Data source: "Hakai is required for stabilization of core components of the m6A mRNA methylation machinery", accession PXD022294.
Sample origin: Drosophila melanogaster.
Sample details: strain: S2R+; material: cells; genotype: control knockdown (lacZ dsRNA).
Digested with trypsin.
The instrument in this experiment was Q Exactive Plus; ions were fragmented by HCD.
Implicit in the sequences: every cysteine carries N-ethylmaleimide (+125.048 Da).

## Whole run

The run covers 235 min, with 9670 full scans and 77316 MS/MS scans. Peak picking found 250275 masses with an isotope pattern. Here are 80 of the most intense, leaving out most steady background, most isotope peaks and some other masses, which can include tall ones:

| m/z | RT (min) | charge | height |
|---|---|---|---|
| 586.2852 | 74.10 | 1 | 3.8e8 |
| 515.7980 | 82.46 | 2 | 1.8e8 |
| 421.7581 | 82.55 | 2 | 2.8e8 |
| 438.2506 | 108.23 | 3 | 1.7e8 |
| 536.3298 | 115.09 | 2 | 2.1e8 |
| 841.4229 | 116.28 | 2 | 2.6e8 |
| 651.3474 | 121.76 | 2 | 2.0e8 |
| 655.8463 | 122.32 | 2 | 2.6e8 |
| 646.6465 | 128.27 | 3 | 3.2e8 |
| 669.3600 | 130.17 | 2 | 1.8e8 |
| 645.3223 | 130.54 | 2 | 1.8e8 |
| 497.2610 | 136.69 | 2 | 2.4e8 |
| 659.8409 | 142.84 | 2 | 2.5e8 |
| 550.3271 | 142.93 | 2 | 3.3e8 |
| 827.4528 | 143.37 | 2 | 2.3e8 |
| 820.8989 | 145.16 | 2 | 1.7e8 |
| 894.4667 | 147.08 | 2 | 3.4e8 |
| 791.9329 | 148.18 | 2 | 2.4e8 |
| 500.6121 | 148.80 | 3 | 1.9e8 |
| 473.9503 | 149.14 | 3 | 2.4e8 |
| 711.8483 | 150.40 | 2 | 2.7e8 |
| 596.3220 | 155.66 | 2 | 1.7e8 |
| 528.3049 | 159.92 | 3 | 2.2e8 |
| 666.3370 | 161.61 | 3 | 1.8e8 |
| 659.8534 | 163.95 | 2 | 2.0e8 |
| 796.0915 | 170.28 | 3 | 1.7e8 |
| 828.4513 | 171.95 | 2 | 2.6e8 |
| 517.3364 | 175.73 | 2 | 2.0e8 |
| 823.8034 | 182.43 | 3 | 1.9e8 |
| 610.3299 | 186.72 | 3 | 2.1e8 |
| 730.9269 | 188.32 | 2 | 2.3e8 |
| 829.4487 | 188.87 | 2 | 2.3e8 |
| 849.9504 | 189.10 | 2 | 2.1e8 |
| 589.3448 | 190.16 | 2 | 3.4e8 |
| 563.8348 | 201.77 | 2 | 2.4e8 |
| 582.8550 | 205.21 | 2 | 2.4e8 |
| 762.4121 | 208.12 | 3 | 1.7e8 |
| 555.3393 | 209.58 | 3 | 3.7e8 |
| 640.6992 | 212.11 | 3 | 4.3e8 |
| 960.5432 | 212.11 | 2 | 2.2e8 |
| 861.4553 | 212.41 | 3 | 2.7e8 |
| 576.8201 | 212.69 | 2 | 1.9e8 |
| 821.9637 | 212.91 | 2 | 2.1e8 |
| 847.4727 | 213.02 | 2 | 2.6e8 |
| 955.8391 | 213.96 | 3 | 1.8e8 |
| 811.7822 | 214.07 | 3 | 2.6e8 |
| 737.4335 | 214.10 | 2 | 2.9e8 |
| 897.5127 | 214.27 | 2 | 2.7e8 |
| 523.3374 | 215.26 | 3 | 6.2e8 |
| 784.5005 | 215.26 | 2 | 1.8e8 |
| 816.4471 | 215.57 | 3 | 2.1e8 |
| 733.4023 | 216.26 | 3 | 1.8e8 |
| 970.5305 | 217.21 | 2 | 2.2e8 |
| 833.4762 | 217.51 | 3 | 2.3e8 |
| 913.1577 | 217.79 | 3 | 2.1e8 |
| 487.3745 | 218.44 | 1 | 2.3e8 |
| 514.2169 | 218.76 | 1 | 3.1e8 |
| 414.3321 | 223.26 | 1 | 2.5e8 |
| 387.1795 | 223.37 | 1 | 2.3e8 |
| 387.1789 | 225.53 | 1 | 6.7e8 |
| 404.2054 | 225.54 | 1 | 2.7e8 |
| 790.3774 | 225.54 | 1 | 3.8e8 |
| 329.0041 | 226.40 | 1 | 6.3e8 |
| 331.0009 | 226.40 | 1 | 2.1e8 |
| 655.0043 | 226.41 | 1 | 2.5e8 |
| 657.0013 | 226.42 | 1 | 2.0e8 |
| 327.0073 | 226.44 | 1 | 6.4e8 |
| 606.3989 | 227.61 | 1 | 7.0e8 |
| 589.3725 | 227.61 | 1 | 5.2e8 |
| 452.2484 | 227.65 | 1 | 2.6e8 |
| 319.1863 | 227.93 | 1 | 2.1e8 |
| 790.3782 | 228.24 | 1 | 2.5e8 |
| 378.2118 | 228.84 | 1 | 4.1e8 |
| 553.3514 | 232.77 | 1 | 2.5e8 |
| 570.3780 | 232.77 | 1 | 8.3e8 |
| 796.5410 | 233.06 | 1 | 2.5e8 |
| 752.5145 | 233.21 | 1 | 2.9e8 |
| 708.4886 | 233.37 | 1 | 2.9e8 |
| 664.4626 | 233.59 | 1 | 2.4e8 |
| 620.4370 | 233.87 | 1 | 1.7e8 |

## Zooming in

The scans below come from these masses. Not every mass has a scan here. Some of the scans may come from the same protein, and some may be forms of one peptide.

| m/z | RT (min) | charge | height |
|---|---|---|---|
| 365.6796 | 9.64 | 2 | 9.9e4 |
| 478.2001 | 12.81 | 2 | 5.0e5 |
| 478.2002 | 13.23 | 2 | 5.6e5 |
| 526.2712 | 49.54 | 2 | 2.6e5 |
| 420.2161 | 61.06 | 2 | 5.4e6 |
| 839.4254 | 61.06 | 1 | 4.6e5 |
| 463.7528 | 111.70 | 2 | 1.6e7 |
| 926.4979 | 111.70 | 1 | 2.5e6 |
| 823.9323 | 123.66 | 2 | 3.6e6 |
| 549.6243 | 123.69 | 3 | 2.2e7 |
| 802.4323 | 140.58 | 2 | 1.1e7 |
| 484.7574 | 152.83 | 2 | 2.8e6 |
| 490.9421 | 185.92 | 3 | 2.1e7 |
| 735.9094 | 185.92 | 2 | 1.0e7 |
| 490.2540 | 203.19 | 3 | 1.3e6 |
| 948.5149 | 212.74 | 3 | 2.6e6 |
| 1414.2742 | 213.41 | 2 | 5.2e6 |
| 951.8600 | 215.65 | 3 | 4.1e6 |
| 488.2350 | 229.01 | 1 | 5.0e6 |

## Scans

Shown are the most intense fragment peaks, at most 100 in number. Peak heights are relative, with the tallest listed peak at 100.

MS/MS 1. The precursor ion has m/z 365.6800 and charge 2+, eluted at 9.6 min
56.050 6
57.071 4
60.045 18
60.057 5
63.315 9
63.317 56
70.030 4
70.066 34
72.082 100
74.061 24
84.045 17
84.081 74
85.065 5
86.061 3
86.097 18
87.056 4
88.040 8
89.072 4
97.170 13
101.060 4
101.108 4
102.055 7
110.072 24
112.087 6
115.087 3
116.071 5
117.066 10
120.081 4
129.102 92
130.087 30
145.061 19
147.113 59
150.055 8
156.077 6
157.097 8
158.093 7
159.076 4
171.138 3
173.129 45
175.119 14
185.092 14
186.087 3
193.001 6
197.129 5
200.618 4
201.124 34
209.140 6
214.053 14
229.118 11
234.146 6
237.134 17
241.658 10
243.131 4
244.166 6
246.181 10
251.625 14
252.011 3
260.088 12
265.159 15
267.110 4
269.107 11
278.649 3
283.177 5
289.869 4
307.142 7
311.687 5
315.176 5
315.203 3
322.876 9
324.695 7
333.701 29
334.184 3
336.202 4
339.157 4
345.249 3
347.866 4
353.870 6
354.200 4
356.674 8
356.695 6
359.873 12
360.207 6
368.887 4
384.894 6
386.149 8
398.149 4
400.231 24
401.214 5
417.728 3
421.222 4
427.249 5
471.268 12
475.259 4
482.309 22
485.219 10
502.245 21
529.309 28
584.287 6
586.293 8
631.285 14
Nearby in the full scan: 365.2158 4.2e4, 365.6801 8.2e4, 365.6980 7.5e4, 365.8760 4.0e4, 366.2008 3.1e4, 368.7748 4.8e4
Assigned peaks: 175.12 [y1], 400.23 [y3], 471.27 [y4], 586.29 [y5], 145.06 [b2], 260.09 [b3], 158.09 [y1-NH3], 60.05 [a1], 117.07 [a2], 356.67 [precursor-H2O 2+], 70.07 [immonium P], 84.05 [immonium Q-NH3], 88.04 [immonium D], 112.09 [immonium R-NH3]
Putative IDs:
  SGDAPQR (85%)

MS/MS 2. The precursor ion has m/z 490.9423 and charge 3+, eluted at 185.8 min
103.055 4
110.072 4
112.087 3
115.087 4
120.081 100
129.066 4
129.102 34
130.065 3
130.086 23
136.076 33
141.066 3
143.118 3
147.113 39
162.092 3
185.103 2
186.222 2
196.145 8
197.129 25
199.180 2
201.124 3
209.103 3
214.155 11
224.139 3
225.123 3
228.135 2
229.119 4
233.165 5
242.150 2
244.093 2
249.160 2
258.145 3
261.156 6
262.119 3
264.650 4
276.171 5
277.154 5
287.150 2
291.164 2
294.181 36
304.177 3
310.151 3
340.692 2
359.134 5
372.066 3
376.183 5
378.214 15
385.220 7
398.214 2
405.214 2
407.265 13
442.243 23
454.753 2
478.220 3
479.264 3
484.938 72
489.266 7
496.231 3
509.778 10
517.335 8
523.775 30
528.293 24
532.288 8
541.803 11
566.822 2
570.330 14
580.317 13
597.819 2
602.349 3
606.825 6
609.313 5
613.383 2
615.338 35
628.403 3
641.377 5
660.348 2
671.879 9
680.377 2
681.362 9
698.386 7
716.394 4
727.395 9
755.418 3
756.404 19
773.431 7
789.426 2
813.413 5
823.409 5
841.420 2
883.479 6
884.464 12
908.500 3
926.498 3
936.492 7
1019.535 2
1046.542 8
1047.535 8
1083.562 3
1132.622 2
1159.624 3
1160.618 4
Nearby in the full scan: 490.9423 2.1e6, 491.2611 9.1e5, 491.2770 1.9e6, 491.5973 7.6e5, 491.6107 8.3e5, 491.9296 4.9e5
Assigned peaks: 147.11 [y1], 294.18 [y2], 407.27 [y3], 570.33 [y4], 698.39 [y5], 813.41 [y6], 926.50 [y7], 541.80 [y8 2+], 615.34 [y9 2+], 671.88 [y10 2+], 242.15 [b2], 773.43 [b6], 129.10 [y1-H2O], 130.09 [y1-NH3], 276.17 [y2-H2O], 277.15 [y2-NH3], 681.36 [y5-NH3], 606.83 [y9-NH3 2+], 224.14 [b2-H2O], 225.12 [b2-NH3], 528.29 [b4-NH3], 264.65 [b4-NH3 2+], 641.38 [b5-NH3], 755.42 [b6-H2O], 756.40 [b6-NH3], 378.21 [b6-H2O 2+], 883.48 [b7-H2O], 884.46 [b7-NH3], 442.24 [b7-H2O 2+], 1046.54 [b8-H2O], 1047.54 [b8-NH3], 523.78 [b8-H2O 2+], 1159.62 [b9-H2O], 1160.62 [b9-NH3], 580.32 [b9-H2O 2+], 214.16 [a2], 484.94 [precursor-H2O 3+], 201.12 [LD-CO internal], 229.12 [LD internal], 244.09 [DQ internal], 304.18 [FR internal], 385.22 [RLD internal], 405.21 [QYL internal], 532.29 [FRLD internal], 112.09 [immonium R-NH3], 120.08 [immonium F], 136.08 [immonium Y]
Putative IDs:
  QLFRLDQYLFK (99%)
Looks chimeric with: AHTWIFNLLDNK, charge 3, m/z 491.26; its peaks: 209.10 [b2], 261.16 [y2], 310.15 [b3], 376.18 [y3], 489.27 [y4], 496.23 [b4], 602.35 [y5], 609.31 [b5], 716.39 [y6]

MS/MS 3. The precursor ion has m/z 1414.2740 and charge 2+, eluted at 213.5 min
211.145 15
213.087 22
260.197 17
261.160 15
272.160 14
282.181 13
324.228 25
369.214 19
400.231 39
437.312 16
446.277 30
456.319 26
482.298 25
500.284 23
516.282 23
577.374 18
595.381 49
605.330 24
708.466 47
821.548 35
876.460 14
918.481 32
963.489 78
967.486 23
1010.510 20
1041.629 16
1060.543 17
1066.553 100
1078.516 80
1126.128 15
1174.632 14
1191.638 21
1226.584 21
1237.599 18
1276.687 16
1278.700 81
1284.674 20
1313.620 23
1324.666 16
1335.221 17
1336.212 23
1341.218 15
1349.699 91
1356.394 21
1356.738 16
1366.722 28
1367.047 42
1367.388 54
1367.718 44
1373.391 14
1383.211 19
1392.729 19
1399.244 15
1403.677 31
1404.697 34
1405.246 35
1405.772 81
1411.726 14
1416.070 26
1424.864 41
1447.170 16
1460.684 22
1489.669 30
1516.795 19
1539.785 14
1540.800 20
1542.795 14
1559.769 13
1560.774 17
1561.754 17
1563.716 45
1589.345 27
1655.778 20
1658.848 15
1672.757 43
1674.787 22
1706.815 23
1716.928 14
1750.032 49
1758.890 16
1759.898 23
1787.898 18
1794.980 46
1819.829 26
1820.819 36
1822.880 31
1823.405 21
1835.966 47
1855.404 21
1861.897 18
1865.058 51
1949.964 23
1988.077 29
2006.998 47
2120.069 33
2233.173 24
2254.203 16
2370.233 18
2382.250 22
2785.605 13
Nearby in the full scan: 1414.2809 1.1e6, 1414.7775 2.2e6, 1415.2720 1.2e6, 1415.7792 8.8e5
Assigned peaks: 260.20 [y2], 446.28 [y3], 876.46 [y7], 963.49 [y8], 1078.52 [y9], 1403.68 [y12], 1559.77 [y13], 1658.85 [y14], 1949.96 [y16], 2007.00 [y17], 2120.07 [y18], 1060.54 [y18 2+], 2233.17 [y19], 1278.70 [y22 2+], 1335.22 [y23 2+], 272.16 [b3], 369.21 [b4], 482.30 [b5], 595.38 [b6], 708.47 [b7], 821.55 [b8], 1041.63 [b10], 1424.86 [b13], 1750.03 [b16], 1865.06 [b17], 2254.20 [b21], 2382.25 [b22], 1191.64 [b22 2+], 1284.67 [b23 2+], 1341.22 [b24 2+], 577.37 [b6-H2O], 1405.77 [precursor-NH3 2+], 282.18 [ALP internal], 324.23 [LPL internal], 437.31 [LPLL internal], 1560.77 [y13 13C]
Putative IDs:
  SALPLLLLGYQVRPIDDSSTNQWIK (99%)

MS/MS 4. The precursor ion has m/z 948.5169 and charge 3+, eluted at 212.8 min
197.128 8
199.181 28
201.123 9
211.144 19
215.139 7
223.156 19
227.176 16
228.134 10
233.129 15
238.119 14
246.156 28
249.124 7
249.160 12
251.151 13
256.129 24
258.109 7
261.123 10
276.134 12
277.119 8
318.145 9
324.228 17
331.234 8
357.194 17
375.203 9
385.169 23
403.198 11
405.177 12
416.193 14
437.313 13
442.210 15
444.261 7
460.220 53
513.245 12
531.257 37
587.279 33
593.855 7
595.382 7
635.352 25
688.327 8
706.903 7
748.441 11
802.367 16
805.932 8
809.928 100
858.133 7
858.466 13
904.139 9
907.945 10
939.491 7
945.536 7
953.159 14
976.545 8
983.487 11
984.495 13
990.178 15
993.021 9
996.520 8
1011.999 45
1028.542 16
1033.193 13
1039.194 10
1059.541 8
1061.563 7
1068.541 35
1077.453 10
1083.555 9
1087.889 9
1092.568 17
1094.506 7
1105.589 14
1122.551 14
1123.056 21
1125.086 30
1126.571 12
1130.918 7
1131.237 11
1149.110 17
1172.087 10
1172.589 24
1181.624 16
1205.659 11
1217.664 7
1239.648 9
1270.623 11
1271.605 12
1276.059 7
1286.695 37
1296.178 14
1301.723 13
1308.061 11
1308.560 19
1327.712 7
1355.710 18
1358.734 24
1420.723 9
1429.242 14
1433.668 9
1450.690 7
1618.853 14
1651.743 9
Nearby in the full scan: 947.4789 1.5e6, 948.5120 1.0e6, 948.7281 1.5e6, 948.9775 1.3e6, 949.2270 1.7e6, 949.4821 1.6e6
Assigned peaks: 1094.51 [y9], 983.49 [y16 2+], 1012.00 [y17 2+], 1068.54 [y18 2+], 1125.09 [y19 2+], 1181.62 [y20 2+], 1286.70 [y22 2+], 858.13 [y22 3+], 595.38 [b6], 976.55 [b18 2+], 444.26 [y3-H2O], 1059.54 [y18-H2O 2+], 858.47 [y22 3+ 13C]
Putative IDs:
  SALPLLLLGYQVRPIDDSSTNQW(+15.99)IK (35%)

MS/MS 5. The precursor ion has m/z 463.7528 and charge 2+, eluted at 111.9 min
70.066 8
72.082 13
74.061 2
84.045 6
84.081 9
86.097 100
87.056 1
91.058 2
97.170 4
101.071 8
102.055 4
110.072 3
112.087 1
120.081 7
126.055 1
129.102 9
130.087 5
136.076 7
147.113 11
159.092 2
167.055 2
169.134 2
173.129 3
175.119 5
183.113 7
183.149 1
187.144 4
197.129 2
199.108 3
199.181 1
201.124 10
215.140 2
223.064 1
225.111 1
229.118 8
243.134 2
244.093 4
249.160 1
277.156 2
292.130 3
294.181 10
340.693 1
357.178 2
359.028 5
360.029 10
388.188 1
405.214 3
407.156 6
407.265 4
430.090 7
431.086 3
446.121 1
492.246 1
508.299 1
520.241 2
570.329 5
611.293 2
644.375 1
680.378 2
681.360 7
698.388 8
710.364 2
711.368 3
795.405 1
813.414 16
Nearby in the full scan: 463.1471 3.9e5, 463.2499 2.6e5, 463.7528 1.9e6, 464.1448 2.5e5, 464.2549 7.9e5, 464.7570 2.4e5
Against scan 2, the neutral mass is about 544.31 Da lighter. The peaks in common include that scan's y1, y2, y3, y4, y5 and y6. Shifted by that mass: that scan's b6 to 229.12 (b2 here).
Assigned peaks: 147.11 [y1], 294.18 [y2], 407.27 [y3], 570.33 [y4], 698.39 [y5], 813.41 [y6], 229.12 [b2], 357.18 [b3], 520.24 [b4], 129.10 [y1-H2O], 130.09 [y1-NH3], 277.16 [y2-NH3], 681.36 [y5-NH3], 795.41 [y6-H2O], 201.12 [a2], 492.25 [a4], 244.09 [DQ internal], 292.13 [QY internal], 405.21 [QYL internal], 407.16 [DQY internal], 84.05 [immonium Q-NH3], 84.08 [immonium K-NH3], 86.10 [immonium L/I], 101.07 [immonium Q], 120.08 [immonium F], 136.08 [immonium Y]
Putative IDs:
  LDQYLFK (99%)

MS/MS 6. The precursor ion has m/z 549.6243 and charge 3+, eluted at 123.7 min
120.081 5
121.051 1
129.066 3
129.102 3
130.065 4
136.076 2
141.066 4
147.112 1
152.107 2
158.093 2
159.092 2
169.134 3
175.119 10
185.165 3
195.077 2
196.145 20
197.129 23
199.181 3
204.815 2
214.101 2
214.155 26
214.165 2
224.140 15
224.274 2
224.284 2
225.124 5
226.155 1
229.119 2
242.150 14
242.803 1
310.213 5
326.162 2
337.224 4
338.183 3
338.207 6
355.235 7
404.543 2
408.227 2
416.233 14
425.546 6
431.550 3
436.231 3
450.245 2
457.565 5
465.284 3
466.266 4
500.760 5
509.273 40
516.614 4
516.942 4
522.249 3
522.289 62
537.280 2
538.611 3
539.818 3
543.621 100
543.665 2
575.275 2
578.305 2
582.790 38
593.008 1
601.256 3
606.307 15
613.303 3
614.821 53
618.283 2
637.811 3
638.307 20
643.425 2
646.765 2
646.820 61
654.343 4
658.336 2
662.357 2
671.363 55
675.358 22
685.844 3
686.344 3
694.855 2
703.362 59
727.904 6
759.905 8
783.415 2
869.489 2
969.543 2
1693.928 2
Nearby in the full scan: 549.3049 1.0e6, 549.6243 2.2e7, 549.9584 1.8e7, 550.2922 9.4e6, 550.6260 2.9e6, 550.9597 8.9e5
Assigned peaks: 175.12 [y1], 450.25 [y4], 578.31 [y5], 675.36 [y6], 338.18 [y6 2+], 416.23 [y7 2+], 509.27 [y8 2+], 582.79 [y9 2+], 646.82 [y10 2+], 431.55 [y10 3+], 703.36 [y11 2+], 759.91 [y12 2+], 242.15 [b2], 355.24 [b3], 158.09 [y1-NH3], 658.34 [y6-NH3], 500.76 [y8-NH3 2+], 614.82 [y10-CH4SO 2+], 638.31 [y10-NH3 2+], 671.36 [y11-CH4SO 2+], 694.86 [y11-NH3 2+], 727.90 [y12-CH4SO 2+], 224.14 [b2-H2O], 225.12 [b2-NH3], 337.22 [b3-H2O], 338.21 [b3-NH3], 465.28 [b4-H2O], 466.27 [b4-NH3], 613.30 [b5-NH3], 654.34 [b11-H2O 2+], 214.16 [a2], 543.62 [precursor-H2O 3+], 129.07 [GA internal], 618.28 [QM(+15.99)WR internal], 120.08 [immonium F], 159.09 [immonium W]
Putative IDs:
  QLIQM(+15.99)WRPQGAFR (99%)

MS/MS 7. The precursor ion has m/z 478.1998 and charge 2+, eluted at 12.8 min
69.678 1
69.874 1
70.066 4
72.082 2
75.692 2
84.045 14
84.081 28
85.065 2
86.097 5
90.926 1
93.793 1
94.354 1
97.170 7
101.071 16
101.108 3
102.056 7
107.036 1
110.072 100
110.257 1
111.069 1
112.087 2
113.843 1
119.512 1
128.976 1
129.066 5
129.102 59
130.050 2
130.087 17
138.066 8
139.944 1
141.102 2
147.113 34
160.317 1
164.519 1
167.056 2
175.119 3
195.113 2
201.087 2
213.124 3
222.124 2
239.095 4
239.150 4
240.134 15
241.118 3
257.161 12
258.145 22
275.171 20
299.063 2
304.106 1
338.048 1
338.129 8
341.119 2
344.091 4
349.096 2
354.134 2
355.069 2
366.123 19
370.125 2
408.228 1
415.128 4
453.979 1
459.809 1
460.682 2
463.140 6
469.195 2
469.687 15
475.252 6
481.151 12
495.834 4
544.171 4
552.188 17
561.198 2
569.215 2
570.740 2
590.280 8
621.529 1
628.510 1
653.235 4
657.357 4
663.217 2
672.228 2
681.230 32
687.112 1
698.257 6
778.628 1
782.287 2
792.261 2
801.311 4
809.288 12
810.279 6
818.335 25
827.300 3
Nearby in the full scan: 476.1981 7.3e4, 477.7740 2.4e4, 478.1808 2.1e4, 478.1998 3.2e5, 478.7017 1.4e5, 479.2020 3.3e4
Assigned peaks: 147.11 [y1], 275.17 [y2], 475.25 [y4], 590.28 [y5], 818.34 [y6], 366.12 [b2], 481.15 [b3], 552.19 [b4], 681.23 [b5], 341.12 [b5 2+], 809.29 [b6], 129.10 [y1-H2O], 130.09 [y1-NH3], 257.16 [y2-H2O], 258.15 [y2-NH3], 801.31 [y6-NH3], 463.14 [b3-H2O], 663.22 [b5-H2O], 792.26 [b6-NH3], 338.13 [a2], 653.24 [a5], 469.20 [precursor-H2O 2+], 469.69 [precursor-NH3 2+], 201.09 [AE internal], 344.09 [CD internal], 415.13 [CDA internal], 544.17 [CDAE internal], 84.05 [immonium E-H2O], 84.08 [immonium K-NH3], 101.07 [immonium Q], 101.11 [immonium K], 102.06 [immonium E], 110.07 [immonium H]
Putative IDs:
  HCDAEQK (99%)

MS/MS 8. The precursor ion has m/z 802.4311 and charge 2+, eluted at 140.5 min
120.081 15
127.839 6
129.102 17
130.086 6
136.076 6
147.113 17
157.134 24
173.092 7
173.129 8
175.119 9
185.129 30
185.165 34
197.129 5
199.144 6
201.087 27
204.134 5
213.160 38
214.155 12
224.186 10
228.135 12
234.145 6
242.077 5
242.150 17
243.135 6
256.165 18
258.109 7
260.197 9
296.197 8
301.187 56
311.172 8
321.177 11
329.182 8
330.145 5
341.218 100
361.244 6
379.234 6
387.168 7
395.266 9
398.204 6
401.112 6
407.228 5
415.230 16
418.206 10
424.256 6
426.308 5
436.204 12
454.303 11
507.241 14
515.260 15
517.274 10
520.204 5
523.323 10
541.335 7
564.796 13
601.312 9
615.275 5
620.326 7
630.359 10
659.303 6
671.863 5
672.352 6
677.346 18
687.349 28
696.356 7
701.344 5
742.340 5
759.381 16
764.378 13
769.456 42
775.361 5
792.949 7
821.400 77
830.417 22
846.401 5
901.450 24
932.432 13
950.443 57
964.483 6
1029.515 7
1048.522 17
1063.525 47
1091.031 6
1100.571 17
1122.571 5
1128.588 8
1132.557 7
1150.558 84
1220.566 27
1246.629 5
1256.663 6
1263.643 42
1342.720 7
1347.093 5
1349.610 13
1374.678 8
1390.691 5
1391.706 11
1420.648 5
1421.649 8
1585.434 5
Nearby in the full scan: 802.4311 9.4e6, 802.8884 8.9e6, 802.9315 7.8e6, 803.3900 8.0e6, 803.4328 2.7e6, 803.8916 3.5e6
Assigned peaks: 147.11 [y1], 234.15 [y2], 321.18 [y3], 436.20 [y4], 507.24 [y5], 620.33 [y6], 677.35 [y7], 764.38 [y8], 821.40 [y9], 950.44 [y10], 1063.53 [y11], 1150.56 [y12], 1263.64 [y13], 1391.71 [y14], 696.36 [y14 2+], 213.16 [b2], 341.22 [b3], 454.30 [b4], 541.34 [b5], 129.10 [y1-H2O], 130.09 [y1-NH3], 932.43 [y10-H2O], 1132.56 [y12-H2O], 1374.68 [y14-NH3], 687.35 [y14-H2O 2+], 523.32 [b5-H2O], 185.17 [a2], 426.31 [a4], 214.16 [QL-CO internal], 228.14 [VQ internal], 242.15 [QL internal], 243.14 [LE internal], 311.17 [QLS-H2O internal], 329.18 [QLS internal]
Putative IDs:
  LVQLSLEGSGLADSSK (99%)
Looks chimeric with: ALAEGDFAASAWNPGK, charge 2, m/z 802.89; its peaks: 185.13 [b2], 204.13 [y2], 256.17 [b3], 301.19 [y3], 415.23 [y4], 601.31 [y5], 759.38 [y7], 775.36 [b8], 830.42 [y8], 846.40 [b9], 901.45 [y9], 1048.52 [y10], 1220.57 [y12], 1349.61 [y13], 1420.65 [y14]

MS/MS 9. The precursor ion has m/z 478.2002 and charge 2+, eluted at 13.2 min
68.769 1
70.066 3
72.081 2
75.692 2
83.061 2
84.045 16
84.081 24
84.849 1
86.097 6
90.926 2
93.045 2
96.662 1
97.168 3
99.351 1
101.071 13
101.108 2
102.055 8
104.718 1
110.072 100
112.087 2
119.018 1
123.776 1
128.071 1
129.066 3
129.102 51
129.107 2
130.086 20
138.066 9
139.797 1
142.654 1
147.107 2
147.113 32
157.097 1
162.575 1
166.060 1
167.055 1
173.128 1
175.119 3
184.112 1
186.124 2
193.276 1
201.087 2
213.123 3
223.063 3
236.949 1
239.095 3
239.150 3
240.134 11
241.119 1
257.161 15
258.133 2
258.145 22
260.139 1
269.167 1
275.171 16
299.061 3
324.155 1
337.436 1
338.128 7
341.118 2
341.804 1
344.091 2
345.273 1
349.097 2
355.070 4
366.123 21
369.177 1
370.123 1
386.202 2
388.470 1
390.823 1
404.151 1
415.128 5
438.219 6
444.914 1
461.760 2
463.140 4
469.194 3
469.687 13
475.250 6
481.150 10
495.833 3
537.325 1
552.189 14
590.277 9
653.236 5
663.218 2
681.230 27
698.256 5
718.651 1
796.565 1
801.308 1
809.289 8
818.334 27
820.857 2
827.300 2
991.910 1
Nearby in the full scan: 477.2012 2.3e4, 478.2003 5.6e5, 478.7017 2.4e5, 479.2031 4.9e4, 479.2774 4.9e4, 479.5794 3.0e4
The same precursor as scan 7 and at about the same time. Shared peaks include that scan's b5, b5 2+, b6, y1, y2, y4, y5 and y6.
Assigned peaks: 147.11 [y1], 275.17 [y2], 475.25 [y4], 590.28 [y5], 818.33 [y6], 366.12 [b2], 481.15 [b3], 552.19 [b4], 681.23 [b5], 341.12 [b5 2+], 809.29 [b6], 129.10 [y1-H2O], 130.09 [y1-NH3], 257.16 [y2-H2O], 258.15 [y2-NH3], 386.20 [y3-H2O], 801.31 [y6-NH3], 463.14 [b3-H2O], 663.22 [b5-H2O], 338.13 [a2], 653.24 [a5], 469.19 [precursor-H2O 2+], 469.69 [precursor-NH3 2+], 201.09 [AE internal], 344.09 [CD internal], 415.13 [CDA internal], 84.05 [immonium E-H2O], 84.08 [immonium K-NH3], 101.07 [immonium Q], 101.11 [immonium K], 102.06 [immonium E], 110.07 [immonium H]
Putative IDs:
  HCDAEQK (99%)

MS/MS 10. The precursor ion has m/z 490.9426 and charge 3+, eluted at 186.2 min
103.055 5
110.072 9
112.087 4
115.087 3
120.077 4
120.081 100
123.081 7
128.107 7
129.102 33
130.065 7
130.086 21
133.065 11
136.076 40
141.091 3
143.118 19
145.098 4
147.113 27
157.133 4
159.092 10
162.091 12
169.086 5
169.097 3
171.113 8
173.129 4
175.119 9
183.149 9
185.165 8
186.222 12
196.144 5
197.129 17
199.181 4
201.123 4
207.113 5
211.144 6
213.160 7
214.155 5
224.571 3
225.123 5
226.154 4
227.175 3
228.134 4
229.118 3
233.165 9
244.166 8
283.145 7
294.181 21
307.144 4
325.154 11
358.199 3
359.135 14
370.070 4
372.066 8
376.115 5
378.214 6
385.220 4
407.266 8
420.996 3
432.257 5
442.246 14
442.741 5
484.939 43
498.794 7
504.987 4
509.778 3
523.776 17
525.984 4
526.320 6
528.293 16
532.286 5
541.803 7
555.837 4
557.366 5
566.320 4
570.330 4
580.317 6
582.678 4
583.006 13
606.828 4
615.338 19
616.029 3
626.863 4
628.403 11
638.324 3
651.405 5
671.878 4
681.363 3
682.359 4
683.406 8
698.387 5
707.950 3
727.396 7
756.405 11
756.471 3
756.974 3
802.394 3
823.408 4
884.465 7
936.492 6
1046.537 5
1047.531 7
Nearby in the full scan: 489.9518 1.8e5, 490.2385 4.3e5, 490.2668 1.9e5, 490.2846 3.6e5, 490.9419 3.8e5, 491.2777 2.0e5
The same precursor as scan 2 and at about the same time. Recurring here: scan 2's y1, y2, y3, y4, y5, y8 2+, y9 2+ and y10 2+.
Assigned peaks: 147.11 [y1], 294.18 [y2], 407.27 [y3], 570.33 [y4], 698.39 [y5], 541.80 [y8 2+], 615.34 [y9 2+], 671.88 [y10 2+], 129.10 [y1-H2O], 130.09 [y1-NH3], 681.36 [y5-NH3], 606.83 [y9-NH3 2+], 225.12 [b2-NH3], 528.29 [b4-NH3], 756.41 [b6-NH3], 378.21 [b6-H2O 2+], 884.47 [b7-NH3], 442.25 [b7-H2O 2+], 1046.54 [b8-H2O], 1047.53 [b8-NH3], 523.78 [b8-H2O 2+], 580.32 [b9-H2O 2+], 214.16 [a2], 484.94 [precursor-H2O 3+], 201.12 [LD-CO internal], 229.12 [LD internal], 385.22 [RLD internal], 532.29 [FRLD internal], 112.09 [immonium R-NH3], 120.08 [immonium F], 136.08 [immonium Y]
Putative IDs:
  QLFRLDQYLFK (99%)

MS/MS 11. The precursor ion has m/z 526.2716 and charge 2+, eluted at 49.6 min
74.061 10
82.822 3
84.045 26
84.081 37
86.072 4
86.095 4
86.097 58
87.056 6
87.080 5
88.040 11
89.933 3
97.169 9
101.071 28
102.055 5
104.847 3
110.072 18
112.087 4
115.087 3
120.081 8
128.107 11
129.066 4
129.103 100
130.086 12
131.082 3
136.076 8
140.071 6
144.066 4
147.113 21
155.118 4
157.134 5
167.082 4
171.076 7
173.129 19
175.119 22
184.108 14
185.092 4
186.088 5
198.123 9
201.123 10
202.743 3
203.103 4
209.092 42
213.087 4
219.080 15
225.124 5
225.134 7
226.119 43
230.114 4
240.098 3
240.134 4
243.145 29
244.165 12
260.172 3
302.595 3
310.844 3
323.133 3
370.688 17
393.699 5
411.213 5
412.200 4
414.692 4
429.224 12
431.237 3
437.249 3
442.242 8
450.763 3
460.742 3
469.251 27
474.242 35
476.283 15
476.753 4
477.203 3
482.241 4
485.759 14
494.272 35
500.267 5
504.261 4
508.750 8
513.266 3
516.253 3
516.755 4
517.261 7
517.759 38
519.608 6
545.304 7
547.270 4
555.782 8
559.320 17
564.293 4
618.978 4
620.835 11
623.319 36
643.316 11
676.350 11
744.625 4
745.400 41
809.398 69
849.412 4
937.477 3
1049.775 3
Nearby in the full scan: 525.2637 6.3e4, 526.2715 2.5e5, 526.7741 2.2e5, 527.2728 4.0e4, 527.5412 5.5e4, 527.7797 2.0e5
Assigned peaks: 175.12 [y1], 476.28 [y4], 623.32 [y5], 809.40 [y6], 469.25 [y7 2+], 243.15 [b2], 429.22 [b3], 559.32 [y5-CH4SO], 745.40 [y6-CH4SO], 437.25 [y7-CH4SO 2+], 460.74 [y7-NH3 2+], 225.13 [b2-H2O], 226.12 [b2-NH3], 411.21 [b3-H2O], 412.20 [b3-NH3], 87.06 [a1], 494.27 [precursor-CH4SO 2+], 517.26 [precursor-H2O 2+], 517.76 [precursor-NH3 2+], 74.06 [immonium T], 84.08 [immonium K-NH3], 86.10 [immonium L/I], 112.09 [immonium R-NH3]
Putative IDs:
  NKWM(+15.99)STLR (90%)

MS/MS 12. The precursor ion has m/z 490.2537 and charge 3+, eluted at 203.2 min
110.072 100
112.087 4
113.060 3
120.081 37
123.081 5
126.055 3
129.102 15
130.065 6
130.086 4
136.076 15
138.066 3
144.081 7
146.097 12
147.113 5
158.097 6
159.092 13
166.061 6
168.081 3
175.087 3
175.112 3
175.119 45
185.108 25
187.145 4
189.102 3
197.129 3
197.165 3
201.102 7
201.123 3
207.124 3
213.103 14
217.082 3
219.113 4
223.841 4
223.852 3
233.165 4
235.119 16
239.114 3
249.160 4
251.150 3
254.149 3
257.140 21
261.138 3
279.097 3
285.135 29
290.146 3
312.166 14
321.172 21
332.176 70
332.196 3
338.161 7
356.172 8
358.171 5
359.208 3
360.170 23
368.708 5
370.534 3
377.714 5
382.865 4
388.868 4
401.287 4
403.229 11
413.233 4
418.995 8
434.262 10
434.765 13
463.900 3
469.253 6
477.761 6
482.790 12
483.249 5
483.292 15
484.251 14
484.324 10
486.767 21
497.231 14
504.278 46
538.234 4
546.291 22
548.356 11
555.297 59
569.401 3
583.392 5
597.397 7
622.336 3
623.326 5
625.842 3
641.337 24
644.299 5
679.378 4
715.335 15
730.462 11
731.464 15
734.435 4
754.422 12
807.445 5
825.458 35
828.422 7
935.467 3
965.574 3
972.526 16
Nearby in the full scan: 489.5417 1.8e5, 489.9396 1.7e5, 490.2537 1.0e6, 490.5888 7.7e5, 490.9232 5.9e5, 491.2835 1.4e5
Assigned peaks: 175.12 [y1], 290.15 [y2], 403.23 [y3], 504.28 [y4], 641.34 [y5], 321.17 [y5 2+], 754.42 [y6], 377.71 [y6 2+], 825.46 [y7], 413.23 [y7 2+], 972.53 [y8], 486.77 [y8 2+], 555.30 [y9 2+], 370.53 [y9 3+], 360.17 [b2], 497.23 [b3], 644.30 [b4], 715.34 [b5], 358.17 [b5 2+], 828.42 [b6], 623.33 [y5-H2O], 312.17 [y5-H2O 2+], 368.71 [y6-H2O 2+], 807.45 [y7-H2O], 477.76 [y8-H2O 2+], 546.29 [y9-H2O 2+], 146.10 [a1], 332.18 [a2], 484.25 [precursor-H2O 3+], 219.11 [FA internal], 239.11 [HT internal], 251.15 [LH internal], 257.14 [HF-CO internal], 285.14 [HF internal], 332.20 [FAL internal], 356.17 [HFA internal], 469.25 [HFAL internal], 110.07 [immonium H], 112.09 [immonium R-NH3], 120.08 [immonium F], 159.09 [immonium W]
Putative IDs:
  (+26.02)-FWHFALHTLDR (85%)

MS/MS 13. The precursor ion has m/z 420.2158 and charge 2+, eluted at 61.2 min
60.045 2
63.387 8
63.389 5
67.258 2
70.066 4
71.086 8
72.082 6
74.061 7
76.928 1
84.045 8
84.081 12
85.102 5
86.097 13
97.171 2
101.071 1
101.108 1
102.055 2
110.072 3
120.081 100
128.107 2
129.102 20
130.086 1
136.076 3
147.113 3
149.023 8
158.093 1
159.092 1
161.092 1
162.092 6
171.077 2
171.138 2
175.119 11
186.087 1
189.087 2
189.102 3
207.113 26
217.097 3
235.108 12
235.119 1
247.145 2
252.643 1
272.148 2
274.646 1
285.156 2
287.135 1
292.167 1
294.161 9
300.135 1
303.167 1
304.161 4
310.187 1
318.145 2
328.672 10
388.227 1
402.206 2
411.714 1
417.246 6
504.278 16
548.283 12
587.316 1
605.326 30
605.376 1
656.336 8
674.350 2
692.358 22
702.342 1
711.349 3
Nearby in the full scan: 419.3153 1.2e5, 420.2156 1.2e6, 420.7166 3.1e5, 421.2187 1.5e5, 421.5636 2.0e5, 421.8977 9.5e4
Assigned peaks: 175.12 [y1], 304.16 [y2], 417.25 [y3], 504.28 [y4], 252.64 [y4 2+], 605.33 [y5], 303.17 [y5 2+], 692.36 [y6], 235.11 [b2], 158.09 [y1-NH3], 287.14 [y2-NH3], 587.32 [y5-H2O], 294.16 [y5-H2O 2+], 674.35 [y6-H2O], 217.10 [b2-H2O], 318.15 [b3-H2O], 207.11 [a2], 161.09 [ST-CO internal], 171.08 [ST-H2O internal], 189.09 [ST internal], 60.05 [immonium S], 74.06 [immonium T], 84.05 [immonium E-H2O], 86.10 [immonium L/I], 102.06 [immonium E], 120.08 [immonium F]
Putative IDs:
  FSTSIER (99%)

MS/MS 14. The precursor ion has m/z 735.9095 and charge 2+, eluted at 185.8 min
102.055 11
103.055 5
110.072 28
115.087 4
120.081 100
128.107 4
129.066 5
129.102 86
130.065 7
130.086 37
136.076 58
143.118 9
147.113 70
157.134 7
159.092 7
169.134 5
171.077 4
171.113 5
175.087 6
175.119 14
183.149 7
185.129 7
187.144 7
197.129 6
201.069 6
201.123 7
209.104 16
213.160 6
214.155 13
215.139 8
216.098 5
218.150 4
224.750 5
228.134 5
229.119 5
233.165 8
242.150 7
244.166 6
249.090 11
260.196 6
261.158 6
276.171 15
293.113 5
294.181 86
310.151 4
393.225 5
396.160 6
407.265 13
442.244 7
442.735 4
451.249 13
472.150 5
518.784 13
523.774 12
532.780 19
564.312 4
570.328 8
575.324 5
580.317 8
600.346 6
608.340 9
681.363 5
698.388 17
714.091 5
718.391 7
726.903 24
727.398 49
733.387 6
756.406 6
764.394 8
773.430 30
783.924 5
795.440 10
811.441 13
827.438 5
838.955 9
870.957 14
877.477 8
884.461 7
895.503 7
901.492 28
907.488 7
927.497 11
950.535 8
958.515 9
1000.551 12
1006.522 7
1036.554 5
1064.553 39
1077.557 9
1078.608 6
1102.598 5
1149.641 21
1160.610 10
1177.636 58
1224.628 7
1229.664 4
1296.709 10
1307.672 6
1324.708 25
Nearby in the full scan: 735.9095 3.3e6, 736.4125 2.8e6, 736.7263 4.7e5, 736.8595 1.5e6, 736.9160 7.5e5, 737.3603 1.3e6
Same neutral mass as scan 2, at another charge and at about the same time. Recurring here: scan 2's b2, b6, y1, y2, y3, y4 and y5.
Assigned peaks: 147.11 [y1], 294.18 [y2], 407.27 [y3], 570.33 [y4], 698.39 [y5], 1229.66 [y9], 242.15 [b2], 773.43 [b6], 901.49 [b7], 451.25 [b7 2+], 1064.55 [b8], 532.78 [b8 2+], 1177.64 [b9], 1324.71 [b10], 129.10 [y1-H2O], 130.09 [y1-NH3], 276.17 [y2-H2O], 681.36 [y5-NH3], 756.41 [b6-NH3], 884.46 [b7-NH3], 442.24 [b7-H2O 2+], 442.74 [b7-NH3 2+], 523.77 [b8-H2O 2+], 1160.61 [b9-NH3], 580.32 [b9-H2O 2+], 1307.67 [b10-NH3], 214.16 [a2], 1036.55 [a8], 1149.64 [a9], 1296.71 [a10], 726.90 [precursor-H2O 2+], 727.40 [precursor-NH3 2+], 201.12 [LD-CO internal], 229.12 [LD internal], 233.17 [LF-CO internal], 261.16 [LF internal], 120.08 [immonium F], 136.08 [immonium Y]
Putative IDs:
  QLFRLDQYLFK (99%)

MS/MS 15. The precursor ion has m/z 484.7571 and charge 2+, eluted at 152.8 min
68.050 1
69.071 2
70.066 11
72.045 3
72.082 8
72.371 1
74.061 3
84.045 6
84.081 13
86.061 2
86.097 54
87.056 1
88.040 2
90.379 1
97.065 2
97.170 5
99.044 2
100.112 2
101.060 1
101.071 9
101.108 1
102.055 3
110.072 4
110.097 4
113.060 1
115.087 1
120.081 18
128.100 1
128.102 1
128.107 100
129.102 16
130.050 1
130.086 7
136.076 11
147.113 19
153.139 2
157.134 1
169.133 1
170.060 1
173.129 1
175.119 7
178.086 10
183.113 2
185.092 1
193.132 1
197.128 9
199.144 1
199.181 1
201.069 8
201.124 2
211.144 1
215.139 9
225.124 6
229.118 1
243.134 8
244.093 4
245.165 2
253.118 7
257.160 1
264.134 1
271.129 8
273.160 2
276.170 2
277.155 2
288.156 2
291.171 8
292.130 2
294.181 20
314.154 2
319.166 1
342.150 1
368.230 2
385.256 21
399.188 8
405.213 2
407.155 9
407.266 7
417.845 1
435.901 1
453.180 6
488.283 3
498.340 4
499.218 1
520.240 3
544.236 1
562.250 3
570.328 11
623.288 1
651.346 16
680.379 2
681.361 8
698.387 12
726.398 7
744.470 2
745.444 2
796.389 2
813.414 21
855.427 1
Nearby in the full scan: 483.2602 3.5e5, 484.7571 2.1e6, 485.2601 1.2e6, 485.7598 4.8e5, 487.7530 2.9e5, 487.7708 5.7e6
Relative to scan 5, this peptide measures about 42.01 Da heavier. Shared peaks include that scan's y1, y2, y3, y4, y5 and y6. Shifted by that mass: that scan's b2 to 271.13, b3 to 399.19, b4 to 562.25.
Assigned peaks: 147.11 [y1], 294.18 [y2], 407.27 [y3], 570.33 [y4], 698.39 [y5], 813.41 [y6], 271.13 [b2], 399.19 [b3], 562.25 [b4], 129.10 [y1-H2O], 130.09 [y1-NH3], 276.17 [y2-H2O], 277.16 [y2-NH3], 681.36 [y5-NH3], 796.39 [y6-NH3], 253.12 [b2-H2O], 544.24 [b4-H2O], 128.11 [a1], 243.13 [a2], 244.09 [DQ internal], 264.13 [QY-CO internal], 292.13 [QY internal], 405.21 [QYL internal], 407.16 [DQY internal], 520.24 [DQYL internal], 84.05 [immonium Q-NH3], 84.08 [immonium K-NH3], 86.10 [immonium L/I], 88.04 [immonium D], 101.07 [immonium Q], 101.11 [immonium K], 120.08 [immonium F], 136.08 [immonium Y]
Putative IDs:
  (+42.01)-LDQYLFK (85%)

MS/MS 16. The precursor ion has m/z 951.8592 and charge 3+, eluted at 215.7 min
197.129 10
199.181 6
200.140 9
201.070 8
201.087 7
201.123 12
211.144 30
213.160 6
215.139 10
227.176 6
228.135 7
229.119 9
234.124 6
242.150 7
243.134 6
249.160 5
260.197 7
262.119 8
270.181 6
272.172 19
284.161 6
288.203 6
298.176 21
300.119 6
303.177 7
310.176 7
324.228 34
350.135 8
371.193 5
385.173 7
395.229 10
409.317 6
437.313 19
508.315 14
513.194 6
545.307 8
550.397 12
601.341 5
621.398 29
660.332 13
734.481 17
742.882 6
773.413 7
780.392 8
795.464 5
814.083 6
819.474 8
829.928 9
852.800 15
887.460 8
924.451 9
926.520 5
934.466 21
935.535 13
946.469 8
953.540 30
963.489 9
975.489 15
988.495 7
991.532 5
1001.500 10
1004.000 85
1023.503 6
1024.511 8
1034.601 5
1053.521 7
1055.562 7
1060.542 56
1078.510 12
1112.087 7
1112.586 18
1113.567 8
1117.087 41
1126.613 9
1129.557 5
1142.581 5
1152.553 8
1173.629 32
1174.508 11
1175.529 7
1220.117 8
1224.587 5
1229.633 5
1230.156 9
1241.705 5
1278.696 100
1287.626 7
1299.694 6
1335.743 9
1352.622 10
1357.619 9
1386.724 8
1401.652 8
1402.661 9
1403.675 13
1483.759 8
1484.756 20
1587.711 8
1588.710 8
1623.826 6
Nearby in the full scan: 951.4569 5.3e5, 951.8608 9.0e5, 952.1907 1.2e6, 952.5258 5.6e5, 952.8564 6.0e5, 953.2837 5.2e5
Compared with scan 3, this peptide measures about 26.02 Da heavier. The peaks in common include that scan's y2, y8, y9, y12, y18 2+ and y22 2+. Shifted by that mass: scan 3's b3 to 298.18, b4 to 395.23, b5 to 508.32, b6 to 621.40, b7 to 734.48.
Assigned peaks: 260.20 [y2], 963.49 [y8], 1078.51 [y9], 1403.68 [y12], 780.39 [y13 2+], 829.93 [y14 2+], 975.49 [y16 2+], 1004.00 [y17 2+], 1060.54 [y18 2+], 1117.09 [y19 2+], 1173.63 [y20 2+], 1278.70 [y22 2+], 852.80 [y22 3+], 298.18 [b3], 395.23 [b4], 508.32 [b5], 621.40 [b6], 734.48 [b7], 946.47 [y8-NH3], 1175.53 [y10-H2O], 270.18 [a3], 199.18 [LL-CO internal], 200.14 [QV-CO internal], 201.12 [ID-CO internal], 211.14 [LP internal], 227.18 [LL internal], 228.14 [QV internal], 229.12 [ID internal], 324.23 [LPL internal], 437.31 [LPLL internal], 550.40 [PLLLL internal]
Putative IDs:
  (+26.02)-SALPLLLLGYQVRPIDDSSTNQWIK (85%)

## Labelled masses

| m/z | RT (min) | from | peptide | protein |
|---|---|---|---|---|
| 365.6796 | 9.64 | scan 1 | SGDAPQR | Nup358 |
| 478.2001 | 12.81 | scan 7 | HCDAEQK | Nup358 |
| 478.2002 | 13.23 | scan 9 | HCDAEQK | Nup358 |
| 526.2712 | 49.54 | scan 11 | NKWM(+15.99)STLR | Nup358 |
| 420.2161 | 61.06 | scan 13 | FSTSIER | Nup358 |
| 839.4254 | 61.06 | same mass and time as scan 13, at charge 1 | FSTSIER | Nup358 |
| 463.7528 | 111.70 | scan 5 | LDQYLFK | Nup358 |
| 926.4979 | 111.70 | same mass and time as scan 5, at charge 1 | LDQYLFK | Nup358 |
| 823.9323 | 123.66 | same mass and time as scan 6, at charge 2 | QLIQM(+15.99)WRPQGAFR | Nup358 |
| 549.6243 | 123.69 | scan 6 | QLIQM(+15.99)WRPQGAFR | Nup358 |
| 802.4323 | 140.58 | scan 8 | LVQLSLEGSGLADSSK | Nup358 |
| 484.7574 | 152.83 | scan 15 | (+42.01)-LDQYLFK | Nup358 |
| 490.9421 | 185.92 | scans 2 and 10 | QLFRLDQYLFK | Nup358 |
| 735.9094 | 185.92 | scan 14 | QLFRLDQYLFK | Nup358 |
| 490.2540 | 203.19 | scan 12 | (+26.02)-FWHFALHTLDR | Nup358 |
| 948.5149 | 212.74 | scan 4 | SALPLLLLGYQVRPIDDSSTNQW(+15.99)IK (only a guess) | Nup358, if the peptide is right |
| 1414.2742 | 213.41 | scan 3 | SALPLLLLGYQVRPIDDSSTNQWIK | Nup358 |
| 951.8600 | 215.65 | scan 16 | (+26.02)-SALPLLLLGYQVRPIDDSSTNQWIK | Nup358 |
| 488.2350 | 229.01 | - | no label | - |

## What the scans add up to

- Scans 1, 2, 3, 5, 6, 7, 8, 9, 10, 11, 12, 13, 14, 15 and 16: 10 peptides of E3 SUMO-protein ligase RanBP2 (Nup358, A0A0B4K7J2). These scans cover residues 242-293 and 325-377 of its 2718 residues. Scan 4 may belong here too.